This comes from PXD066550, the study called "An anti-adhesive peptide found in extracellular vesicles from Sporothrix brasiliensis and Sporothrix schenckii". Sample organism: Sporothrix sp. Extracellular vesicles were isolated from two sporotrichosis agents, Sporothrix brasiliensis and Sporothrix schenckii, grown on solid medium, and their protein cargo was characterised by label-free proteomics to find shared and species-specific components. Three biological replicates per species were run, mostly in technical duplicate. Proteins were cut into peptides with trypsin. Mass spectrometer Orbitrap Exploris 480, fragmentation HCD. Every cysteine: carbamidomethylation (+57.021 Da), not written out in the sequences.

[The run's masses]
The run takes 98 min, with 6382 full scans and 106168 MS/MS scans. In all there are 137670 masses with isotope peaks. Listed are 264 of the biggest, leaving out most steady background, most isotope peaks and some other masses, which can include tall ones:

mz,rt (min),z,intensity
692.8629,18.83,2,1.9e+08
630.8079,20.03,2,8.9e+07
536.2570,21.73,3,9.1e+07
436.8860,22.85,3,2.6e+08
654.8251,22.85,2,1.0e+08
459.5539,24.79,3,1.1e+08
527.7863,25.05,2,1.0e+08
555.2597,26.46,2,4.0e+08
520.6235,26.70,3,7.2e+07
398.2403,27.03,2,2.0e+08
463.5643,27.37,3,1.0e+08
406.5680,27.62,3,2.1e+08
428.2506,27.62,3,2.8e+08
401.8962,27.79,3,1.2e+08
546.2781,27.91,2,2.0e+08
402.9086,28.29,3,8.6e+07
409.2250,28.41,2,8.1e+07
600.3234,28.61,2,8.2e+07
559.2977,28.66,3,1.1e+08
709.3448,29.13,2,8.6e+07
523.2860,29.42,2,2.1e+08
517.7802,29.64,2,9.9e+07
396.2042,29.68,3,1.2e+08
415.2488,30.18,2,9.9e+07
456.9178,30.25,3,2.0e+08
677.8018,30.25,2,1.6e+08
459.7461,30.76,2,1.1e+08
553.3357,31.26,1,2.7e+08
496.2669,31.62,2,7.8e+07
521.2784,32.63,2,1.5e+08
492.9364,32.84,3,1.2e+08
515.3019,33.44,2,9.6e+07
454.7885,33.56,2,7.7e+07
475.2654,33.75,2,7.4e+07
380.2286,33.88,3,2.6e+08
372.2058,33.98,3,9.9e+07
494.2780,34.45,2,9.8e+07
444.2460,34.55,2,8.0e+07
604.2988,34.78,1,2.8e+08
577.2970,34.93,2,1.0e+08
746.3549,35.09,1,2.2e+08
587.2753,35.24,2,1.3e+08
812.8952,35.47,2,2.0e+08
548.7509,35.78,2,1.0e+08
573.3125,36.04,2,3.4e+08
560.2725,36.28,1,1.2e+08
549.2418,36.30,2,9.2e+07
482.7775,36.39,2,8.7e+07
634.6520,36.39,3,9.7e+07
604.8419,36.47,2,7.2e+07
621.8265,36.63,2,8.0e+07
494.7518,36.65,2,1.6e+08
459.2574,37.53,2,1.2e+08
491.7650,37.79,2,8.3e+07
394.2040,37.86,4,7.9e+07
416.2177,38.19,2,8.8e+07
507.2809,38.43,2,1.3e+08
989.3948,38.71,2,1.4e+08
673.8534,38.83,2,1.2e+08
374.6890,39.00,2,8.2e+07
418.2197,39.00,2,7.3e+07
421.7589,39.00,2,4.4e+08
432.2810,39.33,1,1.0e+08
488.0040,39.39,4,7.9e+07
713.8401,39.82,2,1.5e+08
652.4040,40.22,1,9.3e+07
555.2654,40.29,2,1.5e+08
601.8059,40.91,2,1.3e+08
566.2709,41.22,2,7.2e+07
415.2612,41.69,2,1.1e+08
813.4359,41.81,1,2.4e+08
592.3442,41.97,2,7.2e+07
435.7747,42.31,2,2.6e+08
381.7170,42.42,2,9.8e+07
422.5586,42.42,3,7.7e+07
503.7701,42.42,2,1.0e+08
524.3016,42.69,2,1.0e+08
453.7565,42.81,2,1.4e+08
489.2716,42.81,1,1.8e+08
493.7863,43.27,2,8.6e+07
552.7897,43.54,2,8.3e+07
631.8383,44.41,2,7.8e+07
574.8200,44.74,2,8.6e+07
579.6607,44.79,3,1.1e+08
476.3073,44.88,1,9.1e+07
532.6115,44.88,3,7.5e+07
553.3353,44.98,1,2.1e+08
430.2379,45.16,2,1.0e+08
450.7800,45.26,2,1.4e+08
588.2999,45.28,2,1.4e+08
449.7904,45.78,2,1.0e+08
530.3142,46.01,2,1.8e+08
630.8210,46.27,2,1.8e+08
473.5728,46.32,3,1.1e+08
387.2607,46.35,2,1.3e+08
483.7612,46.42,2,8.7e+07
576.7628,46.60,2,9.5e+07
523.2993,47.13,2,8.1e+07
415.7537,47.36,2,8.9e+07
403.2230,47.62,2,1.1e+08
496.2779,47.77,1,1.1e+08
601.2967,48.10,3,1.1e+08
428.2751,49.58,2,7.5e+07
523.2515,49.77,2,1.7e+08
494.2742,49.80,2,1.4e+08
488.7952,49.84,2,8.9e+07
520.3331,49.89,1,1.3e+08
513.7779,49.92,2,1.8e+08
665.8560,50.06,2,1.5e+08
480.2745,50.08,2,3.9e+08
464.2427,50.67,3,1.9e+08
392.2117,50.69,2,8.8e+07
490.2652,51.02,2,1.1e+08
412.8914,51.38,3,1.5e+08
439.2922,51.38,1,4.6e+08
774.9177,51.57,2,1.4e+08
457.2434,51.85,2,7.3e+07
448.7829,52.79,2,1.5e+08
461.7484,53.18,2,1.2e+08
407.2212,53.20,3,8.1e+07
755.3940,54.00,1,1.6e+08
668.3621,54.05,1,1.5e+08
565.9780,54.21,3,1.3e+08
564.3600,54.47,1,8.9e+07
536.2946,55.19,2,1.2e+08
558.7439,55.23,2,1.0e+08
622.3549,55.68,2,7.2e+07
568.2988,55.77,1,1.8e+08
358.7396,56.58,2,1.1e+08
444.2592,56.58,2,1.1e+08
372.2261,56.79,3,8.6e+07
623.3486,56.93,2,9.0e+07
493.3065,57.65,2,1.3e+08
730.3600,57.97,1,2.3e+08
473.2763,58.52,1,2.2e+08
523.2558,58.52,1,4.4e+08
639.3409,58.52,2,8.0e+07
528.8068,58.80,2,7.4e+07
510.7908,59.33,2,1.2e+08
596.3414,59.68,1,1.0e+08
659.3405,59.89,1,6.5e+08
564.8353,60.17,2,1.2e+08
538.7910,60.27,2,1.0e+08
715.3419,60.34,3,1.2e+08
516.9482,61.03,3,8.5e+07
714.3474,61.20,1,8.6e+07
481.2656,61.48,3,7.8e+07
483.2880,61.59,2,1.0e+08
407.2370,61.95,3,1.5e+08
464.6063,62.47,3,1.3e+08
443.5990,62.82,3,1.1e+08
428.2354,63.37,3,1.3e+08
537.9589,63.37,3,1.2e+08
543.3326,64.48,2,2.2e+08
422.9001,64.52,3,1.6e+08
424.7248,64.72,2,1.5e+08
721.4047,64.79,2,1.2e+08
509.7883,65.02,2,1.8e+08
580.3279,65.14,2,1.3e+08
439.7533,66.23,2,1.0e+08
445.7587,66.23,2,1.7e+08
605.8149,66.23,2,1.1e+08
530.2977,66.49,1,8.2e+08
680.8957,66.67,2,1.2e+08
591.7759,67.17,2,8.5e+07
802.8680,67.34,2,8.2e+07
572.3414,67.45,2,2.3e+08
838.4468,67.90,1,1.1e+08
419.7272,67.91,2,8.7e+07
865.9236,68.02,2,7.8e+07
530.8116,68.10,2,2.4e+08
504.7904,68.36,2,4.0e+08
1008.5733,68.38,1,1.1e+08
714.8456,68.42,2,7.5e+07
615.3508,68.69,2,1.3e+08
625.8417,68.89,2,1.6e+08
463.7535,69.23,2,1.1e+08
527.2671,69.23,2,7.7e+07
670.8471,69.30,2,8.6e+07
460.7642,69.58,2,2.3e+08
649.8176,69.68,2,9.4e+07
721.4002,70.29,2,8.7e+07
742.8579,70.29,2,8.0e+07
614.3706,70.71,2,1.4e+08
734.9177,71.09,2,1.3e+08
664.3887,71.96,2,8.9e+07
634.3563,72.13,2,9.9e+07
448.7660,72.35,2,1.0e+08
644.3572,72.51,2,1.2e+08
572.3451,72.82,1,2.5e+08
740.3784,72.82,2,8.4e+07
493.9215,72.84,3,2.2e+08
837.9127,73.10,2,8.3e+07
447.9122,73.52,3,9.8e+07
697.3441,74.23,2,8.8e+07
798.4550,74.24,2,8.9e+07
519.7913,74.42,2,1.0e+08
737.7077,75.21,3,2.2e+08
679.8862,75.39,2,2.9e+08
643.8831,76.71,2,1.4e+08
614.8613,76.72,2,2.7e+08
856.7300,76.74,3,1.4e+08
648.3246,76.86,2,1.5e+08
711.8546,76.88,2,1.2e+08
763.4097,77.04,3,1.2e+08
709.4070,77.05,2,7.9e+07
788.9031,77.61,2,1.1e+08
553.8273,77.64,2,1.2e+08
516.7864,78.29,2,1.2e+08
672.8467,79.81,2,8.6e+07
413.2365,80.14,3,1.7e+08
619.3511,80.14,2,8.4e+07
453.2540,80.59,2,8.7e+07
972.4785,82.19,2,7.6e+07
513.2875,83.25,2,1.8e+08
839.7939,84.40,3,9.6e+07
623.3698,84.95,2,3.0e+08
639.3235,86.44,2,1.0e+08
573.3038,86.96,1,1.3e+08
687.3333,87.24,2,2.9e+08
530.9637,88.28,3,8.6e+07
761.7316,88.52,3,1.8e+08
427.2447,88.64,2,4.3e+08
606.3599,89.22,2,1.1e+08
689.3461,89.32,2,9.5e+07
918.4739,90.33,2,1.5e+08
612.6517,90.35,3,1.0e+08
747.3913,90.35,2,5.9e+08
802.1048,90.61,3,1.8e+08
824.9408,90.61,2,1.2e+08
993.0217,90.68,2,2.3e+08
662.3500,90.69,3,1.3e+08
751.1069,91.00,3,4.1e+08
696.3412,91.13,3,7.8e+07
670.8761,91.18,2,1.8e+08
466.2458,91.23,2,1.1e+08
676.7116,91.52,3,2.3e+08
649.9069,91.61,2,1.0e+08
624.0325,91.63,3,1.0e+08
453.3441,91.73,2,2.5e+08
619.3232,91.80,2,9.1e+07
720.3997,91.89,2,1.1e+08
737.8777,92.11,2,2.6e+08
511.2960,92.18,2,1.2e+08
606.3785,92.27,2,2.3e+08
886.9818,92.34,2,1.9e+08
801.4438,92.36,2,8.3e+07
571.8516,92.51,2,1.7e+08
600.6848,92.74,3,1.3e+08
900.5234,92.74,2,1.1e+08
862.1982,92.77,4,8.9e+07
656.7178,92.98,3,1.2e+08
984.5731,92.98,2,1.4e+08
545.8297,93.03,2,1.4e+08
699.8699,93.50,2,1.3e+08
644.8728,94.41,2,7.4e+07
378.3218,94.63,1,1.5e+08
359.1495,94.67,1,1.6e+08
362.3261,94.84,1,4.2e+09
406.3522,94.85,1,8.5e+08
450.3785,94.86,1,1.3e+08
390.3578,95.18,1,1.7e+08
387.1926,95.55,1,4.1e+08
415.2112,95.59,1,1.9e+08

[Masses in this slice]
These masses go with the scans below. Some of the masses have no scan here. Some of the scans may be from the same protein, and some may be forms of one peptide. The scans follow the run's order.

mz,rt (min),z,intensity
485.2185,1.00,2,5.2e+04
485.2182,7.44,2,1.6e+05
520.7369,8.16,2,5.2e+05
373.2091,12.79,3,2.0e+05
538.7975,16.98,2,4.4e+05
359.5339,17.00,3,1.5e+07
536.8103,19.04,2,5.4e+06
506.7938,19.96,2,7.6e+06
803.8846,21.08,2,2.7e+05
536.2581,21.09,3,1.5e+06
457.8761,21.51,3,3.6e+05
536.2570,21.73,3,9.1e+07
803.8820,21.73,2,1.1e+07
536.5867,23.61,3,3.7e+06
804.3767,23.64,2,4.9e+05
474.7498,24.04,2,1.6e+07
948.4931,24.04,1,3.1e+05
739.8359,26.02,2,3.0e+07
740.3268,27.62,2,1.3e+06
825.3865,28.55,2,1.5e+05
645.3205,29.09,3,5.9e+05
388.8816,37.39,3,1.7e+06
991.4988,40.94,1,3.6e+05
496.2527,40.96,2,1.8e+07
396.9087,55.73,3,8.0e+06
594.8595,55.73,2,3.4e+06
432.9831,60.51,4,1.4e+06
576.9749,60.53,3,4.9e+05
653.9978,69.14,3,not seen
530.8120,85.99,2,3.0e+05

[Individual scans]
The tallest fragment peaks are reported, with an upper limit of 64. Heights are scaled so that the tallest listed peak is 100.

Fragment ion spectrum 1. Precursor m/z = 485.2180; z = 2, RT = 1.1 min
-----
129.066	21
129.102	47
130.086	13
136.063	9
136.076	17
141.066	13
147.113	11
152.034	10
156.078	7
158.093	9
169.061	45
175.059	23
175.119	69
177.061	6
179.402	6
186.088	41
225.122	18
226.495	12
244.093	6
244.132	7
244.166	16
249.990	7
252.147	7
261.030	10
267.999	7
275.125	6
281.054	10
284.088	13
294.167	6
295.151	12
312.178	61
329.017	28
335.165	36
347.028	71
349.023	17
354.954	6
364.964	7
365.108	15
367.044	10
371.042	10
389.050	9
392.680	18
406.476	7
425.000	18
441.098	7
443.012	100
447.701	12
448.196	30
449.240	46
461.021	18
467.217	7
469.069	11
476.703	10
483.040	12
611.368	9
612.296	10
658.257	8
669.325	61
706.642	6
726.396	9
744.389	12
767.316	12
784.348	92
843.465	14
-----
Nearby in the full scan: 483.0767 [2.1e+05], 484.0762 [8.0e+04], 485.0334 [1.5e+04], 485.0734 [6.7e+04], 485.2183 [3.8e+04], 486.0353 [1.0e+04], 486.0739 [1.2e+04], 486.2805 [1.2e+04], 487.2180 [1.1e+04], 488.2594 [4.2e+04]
Peak annotations:
| m/z | ion |
|---|---|
| 175.12 | y1 |
| 312.18 | y2 |
| 449.24 | y3 |
| 612.30 | y4 |
| 669.33 | y5 |
| 335.17 | y5++ |
| 784.35 | y6 |
| 392.68 | y6++ |
| 186.09 | b2 |
| 658.26 | b6 |
| 294.17 | y2-H2O |
| 295.15 | y2-NH3 |
| 767.32 | y6-NH3 |
| 447.70 | y7-H2O++ |
| 448.20 | y7-NH3++ |
| 169.06 | b2-NH3 |
| 284.09 | b3-NH3 |
| 158.09 | a2 |
| 476.70 | precursor-NH3++ |
| 244.09 | int QD |
| 275.13 | int HH |
| 136.08 | imm. Y |
Candidate: GQDGYHHR
Estimated confidence: high, 99%
Alternatives: none close
Protein: 60S ribosomal protein L3 (RPL3, A0ABP0DSE8, Sporothrix epigloea)

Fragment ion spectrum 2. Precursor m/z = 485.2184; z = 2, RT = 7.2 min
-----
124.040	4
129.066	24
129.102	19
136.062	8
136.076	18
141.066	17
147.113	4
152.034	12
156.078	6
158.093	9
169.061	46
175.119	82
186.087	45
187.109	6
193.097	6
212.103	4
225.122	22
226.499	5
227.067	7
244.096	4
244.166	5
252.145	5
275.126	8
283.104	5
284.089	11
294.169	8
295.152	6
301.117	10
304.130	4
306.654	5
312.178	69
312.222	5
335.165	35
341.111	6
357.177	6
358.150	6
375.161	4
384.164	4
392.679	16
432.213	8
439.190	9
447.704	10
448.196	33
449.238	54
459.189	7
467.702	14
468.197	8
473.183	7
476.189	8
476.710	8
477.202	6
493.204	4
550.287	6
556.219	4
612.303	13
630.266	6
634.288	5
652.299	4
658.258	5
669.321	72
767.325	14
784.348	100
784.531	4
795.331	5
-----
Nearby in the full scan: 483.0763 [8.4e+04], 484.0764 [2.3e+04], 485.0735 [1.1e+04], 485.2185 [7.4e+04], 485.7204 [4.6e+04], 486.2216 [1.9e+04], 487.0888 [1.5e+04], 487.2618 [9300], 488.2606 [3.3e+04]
The same precursor as scan 1, but 6 min later. Shared peaks include scan 1's y1, y2, y3, y4, y5, y5++, y6 and y6++.
Peak annotations:
| m/z | ion |
|---|---|
| 175.12 | y1 |
| 312.18 | y2 |
| 449.24 | y3 |
| 612.30 | y4 |
| 306.65 | y4++ |
| 669.32 | y5 |
| 335.17 | y5++ |
| 784.35 | y6 |
| 392.68 | y6++ |
| 186.09 | b2 |
| 301.12 | b3 |
| 658.26 | b6 |
| 294.17 | y2-H2O |
| 295.15 | y2-NH3 |
| 432.21 | y3-NH3 |
| 652.30 | y5-NH3 |
| 767.33 | y6-NH3 |
| 384.16 | y6-NH3++ |
| 447.70 | y7-H2O++ |
| 448.20 | y7-NH3++ |
| 169.06 | b2-NH3 |
| 283.10 | b3-H2O |
| 284.09 | b3-NH3 |
| 341.11 | b4-NH3 |
| 158.09 | a2 |
| 630.27 | a6 |
| 476.71 | precursor-NH3++ |
| 275.13 | int HH |
| 358.15 | int GYH |
| 136.08 | imm. Y |
Candidate: GQDGYHHR
Estimated confidence: high, 99%
Alternatives: none close
Protein: 60S ribosomal protein L3 (RPL3, A0ABP0DSE8, Sporothrix epigloea)

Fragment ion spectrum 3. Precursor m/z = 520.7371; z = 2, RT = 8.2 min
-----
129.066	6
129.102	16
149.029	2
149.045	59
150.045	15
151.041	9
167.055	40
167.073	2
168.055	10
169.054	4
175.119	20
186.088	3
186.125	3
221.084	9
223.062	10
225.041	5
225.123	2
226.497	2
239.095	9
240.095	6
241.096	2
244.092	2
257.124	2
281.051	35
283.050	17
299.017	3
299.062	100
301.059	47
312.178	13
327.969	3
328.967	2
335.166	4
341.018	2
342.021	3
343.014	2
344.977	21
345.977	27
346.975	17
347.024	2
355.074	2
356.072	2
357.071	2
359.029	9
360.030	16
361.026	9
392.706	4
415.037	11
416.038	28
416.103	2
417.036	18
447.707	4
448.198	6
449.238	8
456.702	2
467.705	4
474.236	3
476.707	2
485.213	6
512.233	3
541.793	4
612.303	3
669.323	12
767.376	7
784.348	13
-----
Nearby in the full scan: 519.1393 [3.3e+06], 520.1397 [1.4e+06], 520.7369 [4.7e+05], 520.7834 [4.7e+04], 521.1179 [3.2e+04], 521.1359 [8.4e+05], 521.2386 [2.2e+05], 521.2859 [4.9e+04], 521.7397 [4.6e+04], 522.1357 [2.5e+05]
Against scan 2, the neutral mass is about 71.04 Da heavier. Recurring here: that scan's y1, y2, y3, y4, y5, y5++ and y6. Shifted by that mass: scan 2's b2 to 257.12 (b3 here).
Peak annotations:
| m/z | ion |
|---|---|
| 175.12 | y1 |
| 312.18 | y2 |
| 449.24 | y3 |
| 612.30 | y4 |
| 669.32 | y5 |
| 335.17 | y5++ |
| 784.35 | y6 |
| 456.70 | y7++ |
| 485.21 | y8++ |
| 129.07 | b2 |
| 257.12 | b3 |
| 447.71 | y7-H2O++ |
| 448.20 | y7-NH3++ |
| 476.71 | y8-NH3++ |
| 240.10 | b3-NH3 |
Candidate: AGQDGYHHR
Estimated confidence: high, 99%
Alternatives: none close
Protein: 60S ribosomal protein L3 (RPL3, A0ABP0DSE8, Sporothrix epigloea)

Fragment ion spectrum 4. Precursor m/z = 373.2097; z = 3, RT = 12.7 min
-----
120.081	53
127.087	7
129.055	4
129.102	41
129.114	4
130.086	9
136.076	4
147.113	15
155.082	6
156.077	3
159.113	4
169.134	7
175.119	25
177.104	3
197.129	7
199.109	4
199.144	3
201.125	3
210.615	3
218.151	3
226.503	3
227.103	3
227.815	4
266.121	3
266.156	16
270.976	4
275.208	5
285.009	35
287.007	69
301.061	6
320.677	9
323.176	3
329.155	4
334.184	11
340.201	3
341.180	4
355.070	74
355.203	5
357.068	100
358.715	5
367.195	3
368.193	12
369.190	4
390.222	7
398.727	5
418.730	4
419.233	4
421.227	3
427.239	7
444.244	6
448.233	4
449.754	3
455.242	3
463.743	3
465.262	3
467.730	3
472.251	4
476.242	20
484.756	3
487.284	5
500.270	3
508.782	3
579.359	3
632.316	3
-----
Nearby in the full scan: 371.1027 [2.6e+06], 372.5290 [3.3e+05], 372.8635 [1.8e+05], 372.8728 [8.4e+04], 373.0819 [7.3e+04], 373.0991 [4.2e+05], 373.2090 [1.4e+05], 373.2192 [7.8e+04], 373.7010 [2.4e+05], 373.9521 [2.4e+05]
Peak annotations:
| m/z | ion |
|---|---|
| 175.12 | y1 |
| 579.36 | y4 |
| 358.72 | y5++ |
| 465.26 | y7++ |
| 508.78 | y8++ |
| 334.18 | b6++ |
| 472.25 | b8++ |
| 500.27 | y8-NH3++ |
| 463.74 | b8-NH3++ |
| 129.11 | imm. R |
| 136.08 | imm. Y |
Candidate: TSVNHKIYR
Estimated confidence: fairly high, 90%
Alternatives: none close
Protein: 60S ribosomal protein L3 (RPL3, A0ABP0DSE8, Sporothrix epigloea)

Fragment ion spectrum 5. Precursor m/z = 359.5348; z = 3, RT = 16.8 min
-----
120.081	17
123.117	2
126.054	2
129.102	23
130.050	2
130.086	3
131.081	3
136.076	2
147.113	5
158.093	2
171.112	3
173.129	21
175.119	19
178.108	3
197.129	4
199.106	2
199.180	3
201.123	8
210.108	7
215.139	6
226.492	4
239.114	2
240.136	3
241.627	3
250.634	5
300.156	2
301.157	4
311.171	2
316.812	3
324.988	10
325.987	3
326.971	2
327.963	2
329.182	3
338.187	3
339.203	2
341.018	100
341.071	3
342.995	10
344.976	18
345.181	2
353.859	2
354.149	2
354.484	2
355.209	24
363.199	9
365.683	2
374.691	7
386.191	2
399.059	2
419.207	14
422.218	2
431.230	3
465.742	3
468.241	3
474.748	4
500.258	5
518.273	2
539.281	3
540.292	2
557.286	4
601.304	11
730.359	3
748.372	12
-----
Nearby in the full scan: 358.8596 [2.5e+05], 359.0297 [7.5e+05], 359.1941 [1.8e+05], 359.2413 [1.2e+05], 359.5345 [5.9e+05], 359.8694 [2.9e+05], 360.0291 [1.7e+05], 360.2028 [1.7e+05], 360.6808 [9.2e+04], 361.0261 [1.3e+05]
Peak annotations:
| m/z | ion |
|---|---|
| 175.12 | y1 |
| 363.20 | y3 |
| 500.26 | y4 |
| 250.63 | y4++ |
| 601.30 | y5 |
| 301.16 | y5++ |
| 748.37 | y6 |
| 374.69 | y6++ |
| 431.23 | y7++ |
| 474.75 | y8++ |
| 158.09 | y1-NH3 |
| 241.63 | y4-H2O++ |
| 730.36 | y6-H2O |
| 365.68 | y6-H2O++ |
| 465.74 | y8-H2O++ |
| 199.11 | b2-NH3 |
| 353.86 | precursor-NH3+++ |
| 120.08 | imm. F |
Candidate: KSLFTHTSR
Estimated confidence: high, 99%
Alternatives: none close
Protein: 60S ribosomal protein L3 (RPL3, A0ABP0DSE8, Sporothrix epigloea)

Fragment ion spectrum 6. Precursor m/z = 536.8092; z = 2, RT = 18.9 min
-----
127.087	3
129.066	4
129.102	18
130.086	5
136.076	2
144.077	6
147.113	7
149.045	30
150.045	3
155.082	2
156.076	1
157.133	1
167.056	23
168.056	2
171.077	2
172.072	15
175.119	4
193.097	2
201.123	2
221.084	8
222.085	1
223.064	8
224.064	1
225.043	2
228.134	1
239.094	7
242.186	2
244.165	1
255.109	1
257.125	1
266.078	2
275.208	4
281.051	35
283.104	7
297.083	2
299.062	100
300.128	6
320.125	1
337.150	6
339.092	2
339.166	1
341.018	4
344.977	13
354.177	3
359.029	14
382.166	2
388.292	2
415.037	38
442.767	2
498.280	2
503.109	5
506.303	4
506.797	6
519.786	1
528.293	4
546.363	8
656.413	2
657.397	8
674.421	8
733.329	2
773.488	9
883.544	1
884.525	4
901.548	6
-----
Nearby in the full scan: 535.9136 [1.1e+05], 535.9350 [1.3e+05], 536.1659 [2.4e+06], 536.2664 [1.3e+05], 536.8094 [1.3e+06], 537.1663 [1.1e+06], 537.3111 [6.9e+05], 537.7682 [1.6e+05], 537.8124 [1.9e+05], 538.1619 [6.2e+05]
Peak annotations:
| m/z | ion |
|---|---|
| 147.11 | y1 |
| 275.21 | y2 |
| 388.29 | y3 |
| 546.36 | y5 |
| 674.42 | y6 |
| 773.49 | y7 |
| 901.55 | y8 |
| 172.07 | b1 |
| 300.13 | b2 |
| 129.10 | y1-H2O |
| 130.09 | y1-NH3 |
| 656.41 | y6-H2O |
| 657.40 | y6-NH3 |
| 883.54 | y8-H2O |
| 884.53 | y8-NH3 |
| 442.77 | y8-NH3++ |
| 283.10 | b2-NH3 |
| 144.08 | a1 |
| 528.29 | precursor-NH3++ |
Candidate: [+43.0058]-QQVQGTLKK
Estimated confidence: fairly high, 85%
Alternatives: none close
Protein: 60S ribosomal protein L3 (RPL3, A0ABP0DSE8, Sporothrix epigloea)

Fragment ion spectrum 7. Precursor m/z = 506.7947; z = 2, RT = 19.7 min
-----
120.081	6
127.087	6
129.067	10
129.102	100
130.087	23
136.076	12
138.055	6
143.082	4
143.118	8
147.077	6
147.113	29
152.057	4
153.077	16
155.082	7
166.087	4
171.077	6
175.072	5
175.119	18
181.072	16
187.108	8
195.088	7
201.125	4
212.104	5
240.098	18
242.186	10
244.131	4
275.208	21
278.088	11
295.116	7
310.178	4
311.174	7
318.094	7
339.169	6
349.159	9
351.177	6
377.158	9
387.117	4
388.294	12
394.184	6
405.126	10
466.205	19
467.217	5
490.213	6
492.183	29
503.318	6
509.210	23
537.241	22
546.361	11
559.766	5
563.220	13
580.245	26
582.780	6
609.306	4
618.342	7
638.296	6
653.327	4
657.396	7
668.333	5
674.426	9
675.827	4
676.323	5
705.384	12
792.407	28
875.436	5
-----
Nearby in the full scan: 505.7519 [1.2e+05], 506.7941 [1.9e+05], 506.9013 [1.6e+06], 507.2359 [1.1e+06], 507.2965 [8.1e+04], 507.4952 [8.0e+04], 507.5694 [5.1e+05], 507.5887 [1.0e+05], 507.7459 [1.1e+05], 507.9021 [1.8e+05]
Against scan 6, the neutral mass is about 60.03 Da lighter. The peaks in common include that scan's y1, y2, y3, y5 and y6. Shifted by that mass: that scan's b2 to 240.10.
Peak annotations:
| m/z | ion |
|---|---|
| 147.11 | y1 |
| 275.21 | y2 |
| 388.29 | y3 |
| 546.36 | y5 |
| 674.43 | y6 |
| 240.10 | b2 |
| 339.17 | b3 |
| 467.22 | b4 |
| 129.10 | y1-H2O |
| 130.09 | y1-NH3 |
| 657.40 | y6-NH3 |
| 212.10 | a2 |
| 311.17 | a3 |
Candidate: [-17.0265]-QQVQGTLKK
Estimated confidence: high, 99%
Alternatives: none close
Protein: 60S ribosomal protein L3 (RPL3, A0ABP0DSE8, Sporothrix epigloea)

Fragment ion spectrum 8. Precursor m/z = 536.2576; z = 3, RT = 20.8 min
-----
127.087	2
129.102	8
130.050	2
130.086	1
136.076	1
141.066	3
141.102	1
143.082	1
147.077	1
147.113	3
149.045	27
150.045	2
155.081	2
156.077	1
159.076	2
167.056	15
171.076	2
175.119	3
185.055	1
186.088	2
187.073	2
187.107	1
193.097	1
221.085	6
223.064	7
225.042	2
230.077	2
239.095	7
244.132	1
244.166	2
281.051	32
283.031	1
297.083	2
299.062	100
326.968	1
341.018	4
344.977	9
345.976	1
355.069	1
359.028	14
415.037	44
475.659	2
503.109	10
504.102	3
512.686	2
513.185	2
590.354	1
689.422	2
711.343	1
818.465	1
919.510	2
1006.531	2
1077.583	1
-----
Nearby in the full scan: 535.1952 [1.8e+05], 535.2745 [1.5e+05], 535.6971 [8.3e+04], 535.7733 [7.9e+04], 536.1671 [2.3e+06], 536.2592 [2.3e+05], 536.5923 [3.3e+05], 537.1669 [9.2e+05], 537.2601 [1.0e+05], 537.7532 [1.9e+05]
Peak annotations:
| m/z | ion |
|---|---|
| 147.11 | y1 |
| 590.35 | y5 |
| 1077.58 | y10 |
| 711.34 | y13++ |
| 186.09 | b3 |
| 129.10 | y1-H2O |
| 130.09 | y1-NH3 |
Candidate: GGADDNGSTEIDVTKK
Estimated confidence: fairly high, 90%
Alternatives: none close
Protein: 60S ribosomal protein L3 (RPL3, A0ABP0DSE8, Sporothrix epigloea)

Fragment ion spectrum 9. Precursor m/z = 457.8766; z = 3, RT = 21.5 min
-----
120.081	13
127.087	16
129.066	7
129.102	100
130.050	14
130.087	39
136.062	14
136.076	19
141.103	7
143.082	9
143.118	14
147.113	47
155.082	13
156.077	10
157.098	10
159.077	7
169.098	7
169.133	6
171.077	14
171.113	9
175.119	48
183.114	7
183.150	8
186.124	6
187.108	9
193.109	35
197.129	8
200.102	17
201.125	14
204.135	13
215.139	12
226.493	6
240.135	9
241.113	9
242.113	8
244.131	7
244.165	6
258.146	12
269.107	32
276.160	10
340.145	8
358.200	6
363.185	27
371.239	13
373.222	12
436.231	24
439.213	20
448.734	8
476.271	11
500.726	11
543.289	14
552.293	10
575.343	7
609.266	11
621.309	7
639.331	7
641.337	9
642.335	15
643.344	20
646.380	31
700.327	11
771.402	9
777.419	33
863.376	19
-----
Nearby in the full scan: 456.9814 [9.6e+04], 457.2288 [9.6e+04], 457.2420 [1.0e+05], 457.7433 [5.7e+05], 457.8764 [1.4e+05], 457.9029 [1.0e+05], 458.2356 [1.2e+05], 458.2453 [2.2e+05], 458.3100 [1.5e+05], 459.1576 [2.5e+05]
Peak annotations:
| m/z | ion |
|---|---|
| 175.12 | y1 |
| 363.19 | y3 |
| 700.33 | y6 |
| 863.38 | y7 |
| 500.73 | y8++ |
| 242.11 | y4-NH3++ |
| 215.14 | a2 |
| 136.08 | imm. Y |
Candidate: LEEHYAEHGMR
Estimated confidence: medium, 80%
Alternatives: none close
Protein: Cleavage and polyadenylation specificity factor subunit 5 (SEUCBS140593_006689, A0ABP0C6X9, Sporothrix eucalyptigena), if the peptide is right

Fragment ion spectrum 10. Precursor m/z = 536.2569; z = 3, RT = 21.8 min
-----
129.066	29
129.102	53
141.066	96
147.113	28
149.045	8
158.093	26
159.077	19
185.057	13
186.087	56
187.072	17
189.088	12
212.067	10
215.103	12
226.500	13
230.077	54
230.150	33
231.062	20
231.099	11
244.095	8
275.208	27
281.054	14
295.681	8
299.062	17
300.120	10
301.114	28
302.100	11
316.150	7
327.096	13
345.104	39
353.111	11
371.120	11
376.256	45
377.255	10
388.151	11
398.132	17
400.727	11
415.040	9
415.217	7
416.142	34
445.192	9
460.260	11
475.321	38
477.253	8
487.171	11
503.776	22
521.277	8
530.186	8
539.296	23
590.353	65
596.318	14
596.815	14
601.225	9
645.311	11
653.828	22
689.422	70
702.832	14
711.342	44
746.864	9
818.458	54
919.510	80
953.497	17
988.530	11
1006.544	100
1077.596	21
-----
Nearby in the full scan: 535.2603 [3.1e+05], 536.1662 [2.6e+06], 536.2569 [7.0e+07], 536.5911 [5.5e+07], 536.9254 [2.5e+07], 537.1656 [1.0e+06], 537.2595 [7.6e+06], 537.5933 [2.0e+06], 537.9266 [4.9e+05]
Same precursor as scan 8. Recurring here: scan 8's b3, y1, y5, y10 and y13++.
Peak annotations:
| m/z | ion |
|---|---|
| 147.11 | y1 |
| 275.21 | y2 |
| 376.26 | y3 |
| 475.32 | y4 |
| 590.35 | y5 |
| 295.68 | y5++ |
| 1077.60 | y10 |
| 539.30 | y10++ |
| 596.32 | y11++ |
| 653.83 | y12++ |
| 711.34 | y13++ |
| 746.86 | y14++ |
| 186.09 | b3 |
| 301.11 | b4 |
| 416.14 | b5 |
| 530.19 | b6 |
| 129.10 | y1-H2O |
| 645.31 | y12-NH3++ |
| 702.83 | y13-NH3++ |
| 398.13 | b5-H2O |
| 158.09 | a3 |
| 244.10 | int GAD |
| 302.10 | int ADD |
| 316.15 | int DVT |
| 345.10 | int DDN |
| 596.82 | y11++ iso1 |
Candidate: GGADDNGSTEIDVTKK
Estimated confidence: fairly high, 95%
Alternatives: none close
Protein: 60S ribosomal protein L3 (RPL3, A0ABP0DSE8, Sporothrix epigloea)

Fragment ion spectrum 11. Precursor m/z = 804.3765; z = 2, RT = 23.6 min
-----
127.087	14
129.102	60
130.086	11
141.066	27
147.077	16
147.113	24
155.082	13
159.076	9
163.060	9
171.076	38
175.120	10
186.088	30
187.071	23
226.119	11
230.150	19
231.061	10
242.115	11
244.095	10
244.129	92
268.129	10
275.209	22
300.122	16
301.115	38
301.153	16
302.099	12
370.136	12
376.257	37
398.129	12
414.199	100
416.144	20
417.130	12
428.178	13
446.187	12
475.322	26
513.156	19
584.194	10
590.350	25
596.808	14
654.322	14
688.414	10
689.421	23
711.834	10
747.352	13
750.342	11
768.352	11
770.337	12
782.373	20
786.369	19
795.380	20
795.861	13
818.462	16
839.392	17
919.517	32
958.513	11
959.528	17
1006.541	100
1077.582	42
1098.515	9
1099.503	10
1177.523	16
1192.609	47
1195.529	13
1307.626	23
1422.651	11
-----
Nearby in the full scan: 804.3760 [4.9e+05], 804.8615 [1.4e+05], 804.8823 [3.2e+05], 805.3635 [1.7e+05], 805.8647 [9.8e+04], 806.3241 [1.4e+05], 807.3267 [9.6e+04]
Compared with scan 8, the neutral mass is about 0.99 Da heavier. Shared peaks include scan 8's b3, y1, y5 and y10. Shifted by that mass, divided by the ion's charge: that scan's y13++ to 711.83.
Peak annotations:
| m/z | ion |
|---|---|
| 147.11 | y1 |
| 275.21 | y2 |
| 376.26 | y3 |
| 475.32 | y4 |
| 590.35 | y5 |
| 1077.58 | y10 |
| 1192.61 | y11 |
| 596.81 | y11++ |
| 1307.63 | y12 |
| 654.32 | y12++ |
| 1422.65 | y13 |
| 711.83 | y13++ |
| 747.35 | y14++ |
| 186.09 | b3 |
| 301.12 | b4 |
| 416.14 | b5 |
| 129.10 | y1-H2O |
| 130.09 | y1-NH3 |
| 398.13 | b5-H2O |
| 513.16 | b6-H2O |
| 795.38 | precursor-H2O++ |
| 795.86 | precursor-NH3++ |
| 244.10 | int GAD |
| 302.10 | int ADD |
Candidate: GGADDN[+0.9840]GSTEIDVTKK
Estimated confidence: high, 98%
Alternatives: none close
Protein: 60S ribosomal protein L3 (RPL3, A0ABP0DSE8, Sporothrix epigloea)

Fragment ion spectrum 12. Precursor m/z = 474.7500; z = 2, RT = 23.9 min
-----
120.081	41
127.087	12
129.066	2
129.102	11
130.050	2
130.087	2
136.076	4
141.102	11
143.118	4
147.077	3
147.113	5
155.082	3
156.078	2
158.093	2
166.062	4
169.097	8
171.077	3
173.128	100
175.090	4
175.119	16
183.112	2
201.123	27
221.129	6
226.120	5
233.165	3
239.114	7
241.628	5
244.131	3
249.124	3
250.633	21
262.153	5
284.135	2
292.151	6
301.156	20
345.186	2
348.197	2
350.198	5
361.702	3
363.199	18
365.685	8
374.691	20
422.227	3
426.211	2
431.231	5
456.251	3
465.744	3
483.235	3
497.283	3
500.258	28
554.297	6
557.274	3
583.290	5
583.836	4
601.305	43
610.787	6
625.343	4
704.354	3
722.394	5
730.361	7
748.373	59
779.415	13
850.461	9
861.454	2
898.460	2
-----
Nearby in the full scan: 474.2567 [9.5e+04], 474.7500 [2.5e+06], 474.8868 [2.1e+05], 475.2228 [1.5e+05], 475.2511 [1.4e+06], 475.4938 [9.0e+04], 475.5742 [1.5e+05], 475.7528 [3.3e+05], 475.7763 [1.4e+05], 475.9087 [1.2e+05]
Compared with scan 5, the neutral mass is about 128.10 Da lighter. Recurring here: scan 5's y3, y4, y4++, y5, y5++, y6, y6++ and y7++.
Peak annotations:
| m/z | ion |
|---|---|
| 175.12 | y1 |
| 262.15 | y2 |
| 363.20 | y3 |
| 500.26 | y4 |
| 250.63 | y4++ |
| 601.31 | y5 |
| 301.16 | y5++ |
| 748.37 | y6 |
| 374.69 | y6++ |
| 861.45 | y7 |
| 431.23 | y7++ |
| 201.12 | b2 |
| 158.09 | y1-NH3 |
| 345.19 | y3-H2O |
| 483.24 | y4-NH3 |
| 241.63 | y4-H2O++ |
| 583.29 | y5-H2O |
| 292.15 | y5-H2O++ |
| 730.36 | y6-H2O |
| 365.69 | y6-H2O++ |
| 422.23 | y7-H2O++ |
| 183.11 | b2-H2O |
| 173.13 | a2 |
| 465.74 | precursor-H2O++ |
| 221.13 | int FT-CO |
| 239.11 | int TH |
| 249.12 | int FT |
| 120.08 | imm. F |
Candidate: SLFTHTSR
Estimated confidence: high, 99%
Alternatives: none close
Protein: 60S ribosomal protein L3 (RPL3, A0ABP0DSE8, Sporothrix epigloea)

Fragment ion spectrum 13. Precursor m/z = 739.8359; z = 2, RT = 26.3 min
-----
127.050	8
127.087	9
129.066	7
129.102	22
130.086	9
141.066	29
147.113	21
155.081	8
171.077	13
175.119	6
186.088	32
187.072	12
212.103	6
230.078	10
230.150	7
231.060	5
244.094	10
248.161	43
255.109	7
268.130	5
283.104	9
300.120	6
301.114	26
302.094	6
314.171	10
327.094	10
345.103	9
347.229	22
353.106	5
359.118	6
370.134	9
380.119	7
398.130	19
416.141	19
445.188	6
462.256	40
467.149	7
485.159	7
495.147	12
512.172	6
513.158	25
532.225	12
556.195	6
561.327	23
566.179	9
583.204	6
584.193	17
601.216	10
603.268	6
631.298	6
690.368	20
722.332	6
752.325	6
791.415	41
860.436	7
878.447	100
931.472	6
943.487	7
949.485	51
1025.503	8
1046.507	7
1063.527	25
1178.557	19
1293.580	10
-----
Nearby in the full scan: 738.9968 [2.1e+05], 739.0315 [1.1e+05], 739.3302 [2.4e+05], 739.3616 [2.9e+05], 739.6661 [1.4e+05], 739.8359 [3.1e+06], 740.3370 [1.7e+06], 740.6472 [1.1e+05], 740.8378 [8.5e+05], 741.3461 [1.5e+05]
Relative to scan 10, the neutral mass is about 128.09 Da lighter. Shared peaks include that scan's b3, b4, b5 and y1. Moved by the same mass: scan 10's y3 to 248.16 (y2 here), y4 to 347.23 (y3 here), y5 to 462.26 (y4 here), y10 to 949.49 (y9 here).
Peak annotations:
| m/z | ion |
|---|---|
| 147.11 | y1 |
| 248.16 | y2 |
| 347.23 | y3 |
| 462.26 | y4 |
| 949.49 | y9 |
| 1063.53 | y10 |
| 1178.56 | y11 |
| 1293.58 | y12 |
| 186.09 | b3 |
| 301.11 | b4 |
| 416.14 | b5 |
| 129.10 | y1-H2O |
| 130.09 | y1-NH3 |
| 230.15 | y2-H2O |
| 931.47 | y9-H2O |
| 1046.51 | y10-NH3 |
| 283.10 | b4-H2O |
| 398.13 | b5-H2O |
| 512.17 | b6-H2O |
| 513.16 | b6-NH3 |
| 129.07 | int GA |
| 187.07 | int AD |
| 230.08 | int DN |
| 231.06 | int DD |
| 244.09 | int GAD |
| 345.10 | int DDN |
| 359.12 | int GADD |
Candidate: GGADDNGSTEIDVTK
Estimated confidence: high, 98%
Alternatives: none close
Protein: 60S ribosomal protein L3 (RPL3, A0ABP0DSE8, Sporothrix epigloea)

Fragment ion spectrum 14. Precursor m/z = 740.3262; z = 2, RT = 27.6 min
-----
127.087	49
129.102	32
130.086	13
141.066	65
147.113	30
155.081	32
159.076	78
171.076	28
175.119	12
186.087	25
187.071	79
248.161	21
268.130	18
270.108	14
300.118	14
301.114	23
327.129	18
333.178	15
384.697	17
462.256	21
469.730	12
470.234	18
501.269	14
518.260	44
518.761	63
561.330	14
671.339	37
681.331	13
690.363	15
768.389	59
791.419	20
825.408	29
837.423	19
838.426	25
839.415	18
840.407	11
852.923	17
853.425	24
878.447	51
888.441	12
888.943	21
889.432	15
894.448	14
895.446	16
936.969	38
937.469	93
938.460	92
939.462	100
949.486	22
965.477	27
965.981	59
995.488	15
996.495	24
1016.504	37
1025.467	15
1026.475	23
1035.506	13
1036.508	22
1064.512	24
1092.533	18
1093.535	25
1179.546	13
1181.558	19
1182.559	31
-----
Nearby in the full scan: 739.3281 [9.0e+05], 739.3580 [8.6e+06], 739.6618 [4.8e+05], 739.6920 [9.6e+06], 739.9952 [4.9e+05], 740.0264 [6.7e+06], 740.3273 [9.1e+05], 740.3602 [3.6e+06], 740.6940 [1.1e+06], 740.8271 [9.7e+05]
Against scan 13, this peptide measures about 0.98 Da heavier. Shared peaks include scan 13's b3, b4, y1, y2, y4 and y9. Moved by the same mass: scan 13's y10 to 1064.51, y11 to 1179.55.
Peak annotations:
| m/z | ion |
|---|---|
| 147.11 | y1 |
| 248.16 | y2 |
| 462.26 | y4 |
| 949.49 | y9 |
| 1064.51 | y10 |
| 1179.55 | y11 |
| 186.09 | b3 |
| 301.11 | b4 |
| 129.10 | y1-H2O |
| 130.09 | y1-NH3 |
Candidate: GGADDN[+0.9840]GSTEIDVTK
Estimated confidence: fairly high, 90%
Alternatives: none close
Protein: 60S ribosomal protein L3 (RPL3, A0ABP0DSE8, Sporothrix epigloea)

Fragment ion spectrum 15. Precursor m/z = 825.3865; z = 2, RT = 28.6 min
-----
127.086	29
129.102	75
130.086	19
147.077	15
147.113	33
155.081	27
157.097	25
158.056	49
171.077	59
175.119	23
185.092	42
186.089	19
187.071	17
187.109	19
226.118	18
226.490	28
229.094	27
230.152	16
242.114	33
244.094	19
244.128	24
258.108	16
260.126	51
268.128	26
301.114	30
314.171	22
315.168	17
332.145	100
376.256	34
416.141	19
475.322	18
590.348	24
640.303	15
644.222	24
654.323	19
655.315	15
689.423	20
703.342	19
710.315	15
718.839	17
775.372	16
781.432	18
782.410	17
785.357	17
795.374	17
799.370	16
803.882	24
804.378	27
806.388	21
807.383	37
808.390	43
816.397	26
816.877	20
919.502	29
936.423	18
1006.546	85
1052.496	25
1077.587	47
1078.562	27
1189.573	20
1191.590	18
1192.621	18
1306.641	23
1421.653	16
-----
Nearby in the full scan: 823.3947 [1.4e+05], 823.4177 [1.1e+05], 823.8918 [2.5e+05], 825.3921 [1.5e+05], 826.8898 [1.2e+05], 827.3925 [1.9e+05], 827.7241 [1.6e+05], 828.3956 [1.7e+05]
Compared with scan 8, this peptide measures about 43.01 Da heavier. Shared peaks include that scan's y1, y5 and y10. Moved by the same mass: scan 8's b3 to 229.09.
Peak annotations:
| m/z | ion |
|---|---|
| 147.11 | y1 |
| 376.26 | y3 |
| 475.32 | y4 |
| 590.35 | y5 |
| 1077.59 | y10 |
| 1306.64 | y12 |
| 1421.65 | y13 |
| 775.37 | y15++ |
| 158.06 | b2 |
| 229.09 | b3 |
| 129.10 | y1-H2O |
| 130.09 | y1-NH3 |
| 816.88 | precursor-NH3++ |
Candidate: [+43.0058]-GGADDNGSTEIDVTKK
Estimated confidence: medium, 80%
Alternatives: none close
Protein: 60S ribosomal protein L3 (RPL3, A0ABP0DSE8, Sporothrix epigloea), if the peptide is right

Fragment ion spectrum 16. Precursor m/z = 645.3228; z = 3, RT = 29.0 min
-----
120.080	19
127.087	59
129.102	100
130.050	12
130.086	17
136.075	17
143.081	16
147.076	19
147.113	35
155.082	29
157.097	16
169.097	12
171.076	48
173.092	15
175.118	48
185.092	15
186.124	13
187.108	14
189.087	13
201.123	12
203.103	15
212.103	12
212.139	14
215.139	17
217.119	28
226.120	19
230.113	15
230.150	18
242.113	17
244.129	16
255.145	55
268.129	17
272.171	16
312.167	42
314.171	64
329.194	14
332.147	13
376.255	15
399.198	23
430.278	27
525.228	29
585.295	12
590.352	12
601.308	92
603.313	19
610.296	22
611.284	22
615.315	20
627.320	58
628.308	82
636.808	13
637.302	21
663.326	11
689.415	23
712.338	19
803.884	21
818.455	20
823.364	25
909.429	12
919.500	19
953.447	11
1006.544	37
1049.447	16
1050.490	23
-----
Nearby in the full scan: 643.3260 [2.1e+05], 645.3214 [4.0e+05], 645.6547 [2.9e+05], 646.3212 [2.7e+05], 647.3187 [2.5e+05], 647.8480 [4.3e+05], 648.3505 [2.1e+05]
Peak annotations:
| m/z | ion |
|---|---|
| 147.11 | y1 |
| 376.26 | y3 |
| 590.35 | y5 |
| 803.88 | y16++ |
| 143.08 | b1 |
| 628.31 | b7 |
| 129.10 | y1-H2O |
| 130.09 | y1-NH3 |
| 610.30 | b7-H2O |
| 611.28 | b7-NH3 |
Candidate: [+43.0058]-VGKGGADDNGSTEIDVTKK
Estimated confidence: very low, 30%
Alternatives: none close
Protein: 60S ribosomal protein L3 (RPL3, A0ABP0DSE8, Sporothrix epigloea), if the peptide is right

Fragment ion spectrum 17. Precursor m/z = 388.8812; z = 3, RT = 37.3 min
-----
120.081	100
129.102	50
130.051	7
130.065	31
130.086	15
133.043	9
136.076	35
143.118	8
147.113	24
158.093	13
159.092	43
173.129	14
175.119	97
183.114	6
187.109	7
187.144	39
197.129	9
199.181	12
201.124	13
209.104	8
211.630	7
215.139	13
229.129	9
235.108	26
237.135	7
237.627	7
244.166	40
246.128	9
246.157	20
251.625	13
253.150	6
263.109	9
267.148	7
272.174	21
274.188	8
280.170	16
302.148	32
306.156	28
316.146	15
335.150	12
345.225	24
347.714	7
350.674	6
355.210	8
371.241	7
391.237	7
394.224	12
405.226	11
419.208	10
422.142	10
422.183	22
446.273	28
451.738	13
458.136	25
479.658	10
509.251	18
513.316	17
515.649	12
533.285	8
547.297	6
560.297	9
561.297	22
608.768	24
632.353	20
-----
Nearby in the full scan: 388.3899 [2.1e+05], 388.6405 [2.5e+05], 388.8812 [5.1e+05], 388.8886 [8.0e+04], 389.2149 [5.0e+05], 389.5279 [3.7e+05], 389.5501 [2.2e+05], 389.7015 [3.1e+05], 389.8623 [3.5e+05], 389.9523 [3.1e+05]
Peak annotations:
| m/z | ion |
|---|---|
| 175.12 | y1 |
| 246.16 | y2 |
| 345.23 | y3 |
| 446.27 | y4 |
| 632.35 | y5 |
| 306.16 | b3 |
| 405.23 | b4 |
| 533.29 | b5 |
| 267.15 | b5++ |
| 158.09 | y1-NH3 |
| 229.13 | y2-NH3 |
| 159.09 | imm. W |
Candidate: PAHVQWTVAR
Estimated confidence: high, 99%
Alternatives: none close
Protein: 60S ribosomal protein L3 (RPL3, A0ABP0DSE8, Sporothrix epigloea)

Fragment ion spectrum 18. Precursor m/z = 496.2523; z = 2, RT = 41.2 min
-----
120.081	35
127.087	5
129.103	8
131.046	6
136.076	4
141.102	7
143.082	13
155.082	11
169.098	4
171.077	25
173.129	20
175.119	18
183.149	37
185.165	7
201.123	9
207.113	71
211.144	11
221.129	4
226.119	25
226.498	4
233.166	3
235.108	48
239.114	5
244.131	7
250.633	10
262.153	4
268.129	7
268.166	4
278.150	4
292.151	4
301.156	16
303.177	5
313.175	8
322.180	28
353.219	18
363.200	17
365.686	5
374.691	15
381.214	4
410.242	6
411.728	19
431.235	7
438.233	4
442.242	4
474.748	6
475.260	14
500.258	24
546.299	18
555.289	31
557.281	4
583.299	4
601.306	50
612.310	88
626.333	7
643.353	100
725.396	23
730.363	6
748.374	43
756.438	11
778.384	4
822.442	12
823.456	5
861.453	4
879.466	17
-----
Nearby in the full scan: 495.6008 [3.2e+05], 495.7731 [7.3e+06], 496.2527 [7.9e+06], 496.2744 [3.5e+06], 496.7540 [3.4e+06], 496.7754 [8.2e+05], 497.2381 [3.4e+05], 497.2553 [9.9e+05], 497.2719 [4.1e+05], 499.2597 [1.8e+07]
Compared with scan 12, this peptide measures about 43.00 Da heavier. Shared peaks include that scan's y4, y4++, y5, y5++, y6, y6++, y7 and y7++. Shifted by that mass: scan 12's b2 to 244.13.
Peak annotations:
| m/z | ion |
|---|---|
| 175.12 | y1 |
| 262.15 | y2 |
| 363.20 | y3 |
| 500.26 | y4 |
| 250.63 | y4++ |
| 601.31 | y5 |
| 301.16 | y5++ |
| 748.37 | y6 |
| 374.69 | y6++ |
| 861.45 | y7 |
| 431.24 | y7++ |
| 131.05 | b1 |
| 244.13 | b2 |
| 730.36 | b6 |
| 583.30 | y5-H2O |
| 292.15 | y5-H2O++ |
| 226.12 | b2-H2O |
| 120.08 | imm. F |
Candidate: [+43.0058]-SLFTHTSR
Estimated confidence: fairly high, 90%
Alternatives: none close
Protein: 60S ribosomal protein L3 (RPL3, A0ABP0DSE8, Sporothrix epigloea)

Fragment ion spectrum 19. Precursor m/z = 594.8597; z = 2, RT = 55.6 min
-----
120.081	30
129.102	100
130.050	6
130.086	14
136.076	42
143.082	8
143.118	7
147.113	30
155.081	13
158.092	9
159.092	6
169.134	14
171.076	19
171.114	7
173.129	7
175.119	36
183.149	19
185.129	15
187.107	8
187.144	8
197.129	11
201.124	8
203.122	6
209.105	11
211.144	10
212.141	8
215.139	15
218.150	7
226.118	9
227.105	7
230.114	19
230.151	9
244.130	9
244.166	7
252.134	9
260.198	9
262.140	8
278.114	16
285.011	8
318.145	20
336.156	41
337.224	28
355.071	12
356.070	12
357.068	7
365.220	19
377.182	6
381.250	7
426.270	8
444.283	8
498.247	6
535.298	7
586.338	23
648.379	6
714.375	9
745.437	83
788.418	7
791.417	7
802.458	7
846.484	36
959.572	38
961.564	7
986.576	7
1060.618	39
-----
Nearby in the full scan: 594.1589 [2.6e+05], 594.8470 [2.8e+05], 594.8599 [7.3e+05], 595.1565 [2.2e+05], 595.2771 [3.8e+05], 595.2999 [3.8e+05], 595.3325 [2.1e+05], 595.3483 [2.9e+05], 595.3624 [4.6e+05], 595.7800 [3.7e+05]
Peak annotations:
| m/z | ion |
|---|---|
| 175.12 | y1 |
| 535.30 | y5 |
| 648.38 | y6 |
| 745.44 | y7 |
| 846.48 | y8 |
| 959.57 | y9 |
| 1060.62 | y10 |
| 230.15 | b2 |
| 444.28 | b4 |
| 158.09 | y1-NH3 |
| 212.14 | b2-H2O |
| 426.27 | b4-H2O |
| 586.34 | precursor-NH3++ |
| 120.08 | imm. F |
Candidate: KTITPLGGFVR
Estimated confidence: high, 99%
Alternatives: none close
Protein: 60S ribosomal protein L3 (RPL3, A0ABP0DSE8, Sporothrix epigloea)

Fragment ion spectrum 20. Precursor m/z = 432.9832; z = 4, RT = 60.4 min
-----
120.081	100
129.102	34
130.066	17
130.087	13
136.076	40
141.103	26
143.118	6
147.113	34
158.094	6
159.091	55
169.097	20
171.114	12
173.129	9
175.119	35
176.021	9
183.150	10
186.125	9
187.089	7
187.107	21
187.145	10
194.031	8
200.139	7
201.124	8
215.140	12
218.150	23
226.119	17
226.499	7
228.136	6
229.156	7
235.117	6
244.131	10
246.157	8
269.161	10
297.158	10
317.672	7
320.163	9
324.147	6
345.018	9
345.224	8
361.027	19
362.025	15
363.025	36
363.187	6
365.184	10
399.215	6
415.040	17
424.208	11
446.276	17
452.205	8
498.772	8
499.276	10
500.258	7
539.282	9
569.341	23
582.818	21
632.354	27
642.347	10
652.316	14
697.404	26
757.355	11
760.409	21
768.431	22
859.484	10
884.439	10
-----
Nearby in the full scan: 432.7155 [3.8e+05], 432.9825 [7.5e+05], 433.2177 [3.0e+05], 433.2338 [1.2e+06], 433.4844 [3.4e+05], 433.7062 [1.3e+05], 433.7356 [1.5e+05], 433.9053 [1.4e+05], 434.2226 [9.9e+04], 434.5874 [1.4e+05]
Against scan 17, the neutral mass is about 564.28 Da heavier. The peaks in common include that scan's y1, y2, y3, y4 and y5.
Peak annotations:
| m/z | ion |
|---|---|
| 175.12 | y1 |
| 246.16 | y2 |
| 345.22 | y3 |
| 446.28 | y4 |
| 632.35 | y5 |
| 760.41 | y6 |
| 859.48 | y7 |
| 498.77 | y8++ |
| 582.82 | y10++ |
| 539.28 | y14+++ |
| 171.11 | b2 |
| 158.09 | y1-NH3 |
| 642.35 | y11-H2O++ |
| 143.12 | a2 |
| 452.21 | int GAWH |
| 159.09 | imm. W |
Candidate: IGAWHPAHVQWTVAR
Estimated confidence: high, 99%
Alternatives: none close
Protein: 60S ribosomal protein L3 (RPL3, A0ABP0DSE8, Sporothrix epigloea)

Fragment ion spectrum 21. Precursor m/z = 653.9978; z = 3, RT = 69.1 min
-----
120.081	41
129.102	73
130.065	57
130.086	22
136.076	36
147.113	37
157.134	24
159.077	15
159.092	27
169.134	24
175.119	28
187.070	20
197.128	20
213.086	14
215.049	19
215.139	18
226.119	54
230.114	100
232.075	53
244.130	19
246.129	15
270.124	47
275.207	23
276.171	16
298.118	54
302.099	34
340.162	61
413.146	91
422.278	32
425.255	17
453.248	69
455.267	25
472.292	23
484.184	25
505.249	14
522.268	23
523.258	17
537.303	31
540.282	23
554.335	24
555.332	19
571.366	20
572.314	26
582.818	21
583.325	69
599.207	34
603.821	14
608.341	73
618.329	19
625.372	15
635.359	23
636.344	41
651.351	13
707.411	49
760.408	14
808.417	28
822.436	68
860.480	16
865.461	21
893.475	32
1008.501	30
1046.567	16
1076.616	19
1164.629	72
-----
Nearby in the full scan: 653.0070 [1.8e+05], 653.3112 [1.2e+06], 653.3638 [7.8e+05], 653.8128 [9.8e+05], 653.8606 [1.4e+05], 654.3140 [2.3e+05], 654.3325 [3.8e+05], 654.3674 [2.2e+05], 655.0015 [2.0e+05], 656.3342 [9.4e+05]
Against scan 20, the neutral mass is about 231.07 Da heavier. The peaks in common include that scan's y1, y6 and y10++.
Peak annotations:
| m/z | ion |
|---|---|
| 175.12 | y1 |
| 760.41 | y6 |
| 1164.63 | y10 |
| 582.82 | y10++ |
| 651.35 | y11++ |
| 808.42 | y14++ |
| 232.08 | b2 |
| 159.09 | imm. W |
Candidate: ACIGAWHPAHVQWTVAR
Estimated confidence: fairly high, 90%
Alternatives: none close
Protein: 60S ribosomal protein L3 (RPL3, A0ABP0DSE8, Sporothrix epigloea)

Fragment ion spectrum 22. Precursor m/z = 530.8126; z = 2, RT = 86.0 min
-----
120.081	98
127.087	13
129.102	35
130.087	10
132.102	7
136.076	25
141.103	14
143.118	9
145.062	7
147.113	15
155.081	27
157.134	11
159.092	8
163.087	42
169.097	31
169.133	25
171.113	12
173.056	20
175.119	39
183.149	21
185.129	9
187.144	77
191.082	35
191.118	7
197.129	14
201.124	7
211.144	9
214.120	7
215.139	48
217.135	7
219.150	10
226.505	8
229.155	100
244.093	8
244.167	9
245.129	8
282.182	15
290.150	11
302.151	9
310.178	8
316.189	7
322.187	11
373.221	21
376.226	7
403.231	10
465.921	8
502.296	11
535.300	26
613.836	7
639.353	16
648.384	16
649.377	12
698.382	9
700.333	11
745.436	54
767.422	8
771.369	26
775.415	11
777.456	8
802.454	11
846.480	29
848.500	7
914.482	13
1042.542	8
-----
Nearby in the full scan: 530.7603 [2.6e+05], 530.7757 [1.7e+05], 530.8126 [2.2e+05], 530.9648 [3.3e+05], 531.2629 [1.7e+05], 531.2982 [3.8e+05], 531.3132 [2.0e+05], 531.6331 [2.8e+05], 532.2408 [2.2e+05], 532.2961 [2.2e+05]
Compared with scan 19, this peptide measures about 128.09 Da lighter. The peaks in common include that scan's y1, y5, y6, y7 and y8. Moved by the same mass: that scan's b4 to 316.19 (b3 here).
Peak annotations:
| m/z | ion |
|---|---|
| 175.12 | y1 |
| 535.30 | y5 |
| 648.38 | y6 |
| 745.44 | y7 |
| 373.22 | y7++ |
| 846.48 | y8 |
| 215.14 | b2 |
| 316.19 | b3 |
| 197.13 | b2-H2O |
| 187.14 | a2 |
| 120.08 | imm. F |
Candidate: TITPLGGFVR
Estimated confidence: high, 98%
Alternatives: none close
Protein: 60S ribosomal protein L3 (RPL3, A0ABP0DSE8, Sporothrix epigloea)
Looks chimeric with: VPPALAQFQHVLDR (3+), giving y3 403.23, y4 502.30, y6 767.42, y7 914.48, y8 1042.54

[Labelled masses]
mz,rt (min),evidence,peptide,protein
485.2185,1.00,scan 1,GQDGYHHR,RPL3
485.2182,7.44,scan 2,GQDGYHHR,RPL3
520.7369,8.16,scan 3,AGQDGYHHR,RPL3
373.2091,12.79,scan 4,TSVNHKIYR,RPL3
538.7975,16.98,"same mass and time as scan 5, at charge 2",KSLFTHTSR,RPL3
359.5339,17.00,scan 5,KSLFTHTSR,RPL3
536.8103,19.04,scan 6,[+43.0058]-QQVQGTLKK,RPL3
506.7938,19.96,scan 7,[-17.0265]-QQVQGTLKK,RPL3
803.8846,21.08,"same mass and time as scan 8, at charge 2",GGADDNGSTEIDVTKK,RPL3
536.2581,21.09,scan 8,GGADDNGSTEIDVTKK,RPL3
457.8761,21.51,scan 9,LEEHYAEHGMR (uncertain),"Cleavage and polyadenylation specificity factor subunit 5 (A0ABP0C6X9), if the peptide is right"
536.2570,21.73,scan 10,GGADDNGSTEIDVTKK,RPL3
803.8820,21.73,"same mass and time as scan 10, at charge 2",GGADDNGSTEIDVTKK,RPL3
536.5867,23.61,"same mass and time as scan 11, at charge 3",GGADDN[+0.9840]GSTEIDVTKK,RPL3
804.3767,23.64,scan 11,GGADDN[+0.9840]GSTEIDVTKK,RPL3
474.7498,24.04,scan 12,SLFTHTSR,RPL3
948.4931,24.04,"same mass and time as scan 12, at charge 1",SLFTHTSR,RPL3
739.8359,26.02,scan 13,GGADDNGSTEIDVTK,RPL3
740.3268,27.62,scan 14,GGADDN[+0.9840]GSTEIDVTK,RPL3
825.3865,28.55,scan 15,[+43.0058]-GGADDNGSTEIDVTKK (uncertain),"RPL3, if the peptide is right"
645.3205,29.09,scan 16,[+43.0058]-VGKGGADDNGSTEIDVTKK (only a guess),"RPL3, if the peptide is right"
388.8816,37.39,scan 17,PAHVQWTVAR,RPL3
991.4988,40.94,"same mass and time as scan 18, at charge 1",[+43.0058]-SLFTHTSR,RPL3
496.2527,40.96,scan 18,[+43.0058]-SLFTHTSR,RPL3
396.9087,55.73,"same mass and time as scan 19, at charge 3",KTITPLGGFVR,RPL3
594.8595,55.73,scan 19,KTITPLGGFVR,RPL3
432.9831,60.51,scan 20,IGAWHPAHVQWTVAR,RPL3
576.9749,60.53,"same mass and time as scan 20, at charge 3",IGAWHPAHVQWTVAR,RPL3
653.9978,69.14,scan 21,ACIGAWHPAHVQWTVAR,RPL3
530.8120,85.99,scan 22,TITPLGGFVR,RPL3

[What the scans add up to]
- Scans 1, 2, 3, 4, 5, 6, 7, 8, 10, 11, 12, 13, 14, 17, 18, 19, 20, 21 and 22: 13 peptides of 60S ribosomal protein L3 (RPL3, A0ABP0DSE8, Sporothrix epigloea). These scans cover residues 269-303, 307-332, 359-367 and 396-404 of its 410 residues. Scans 15 and 16 may belong here too.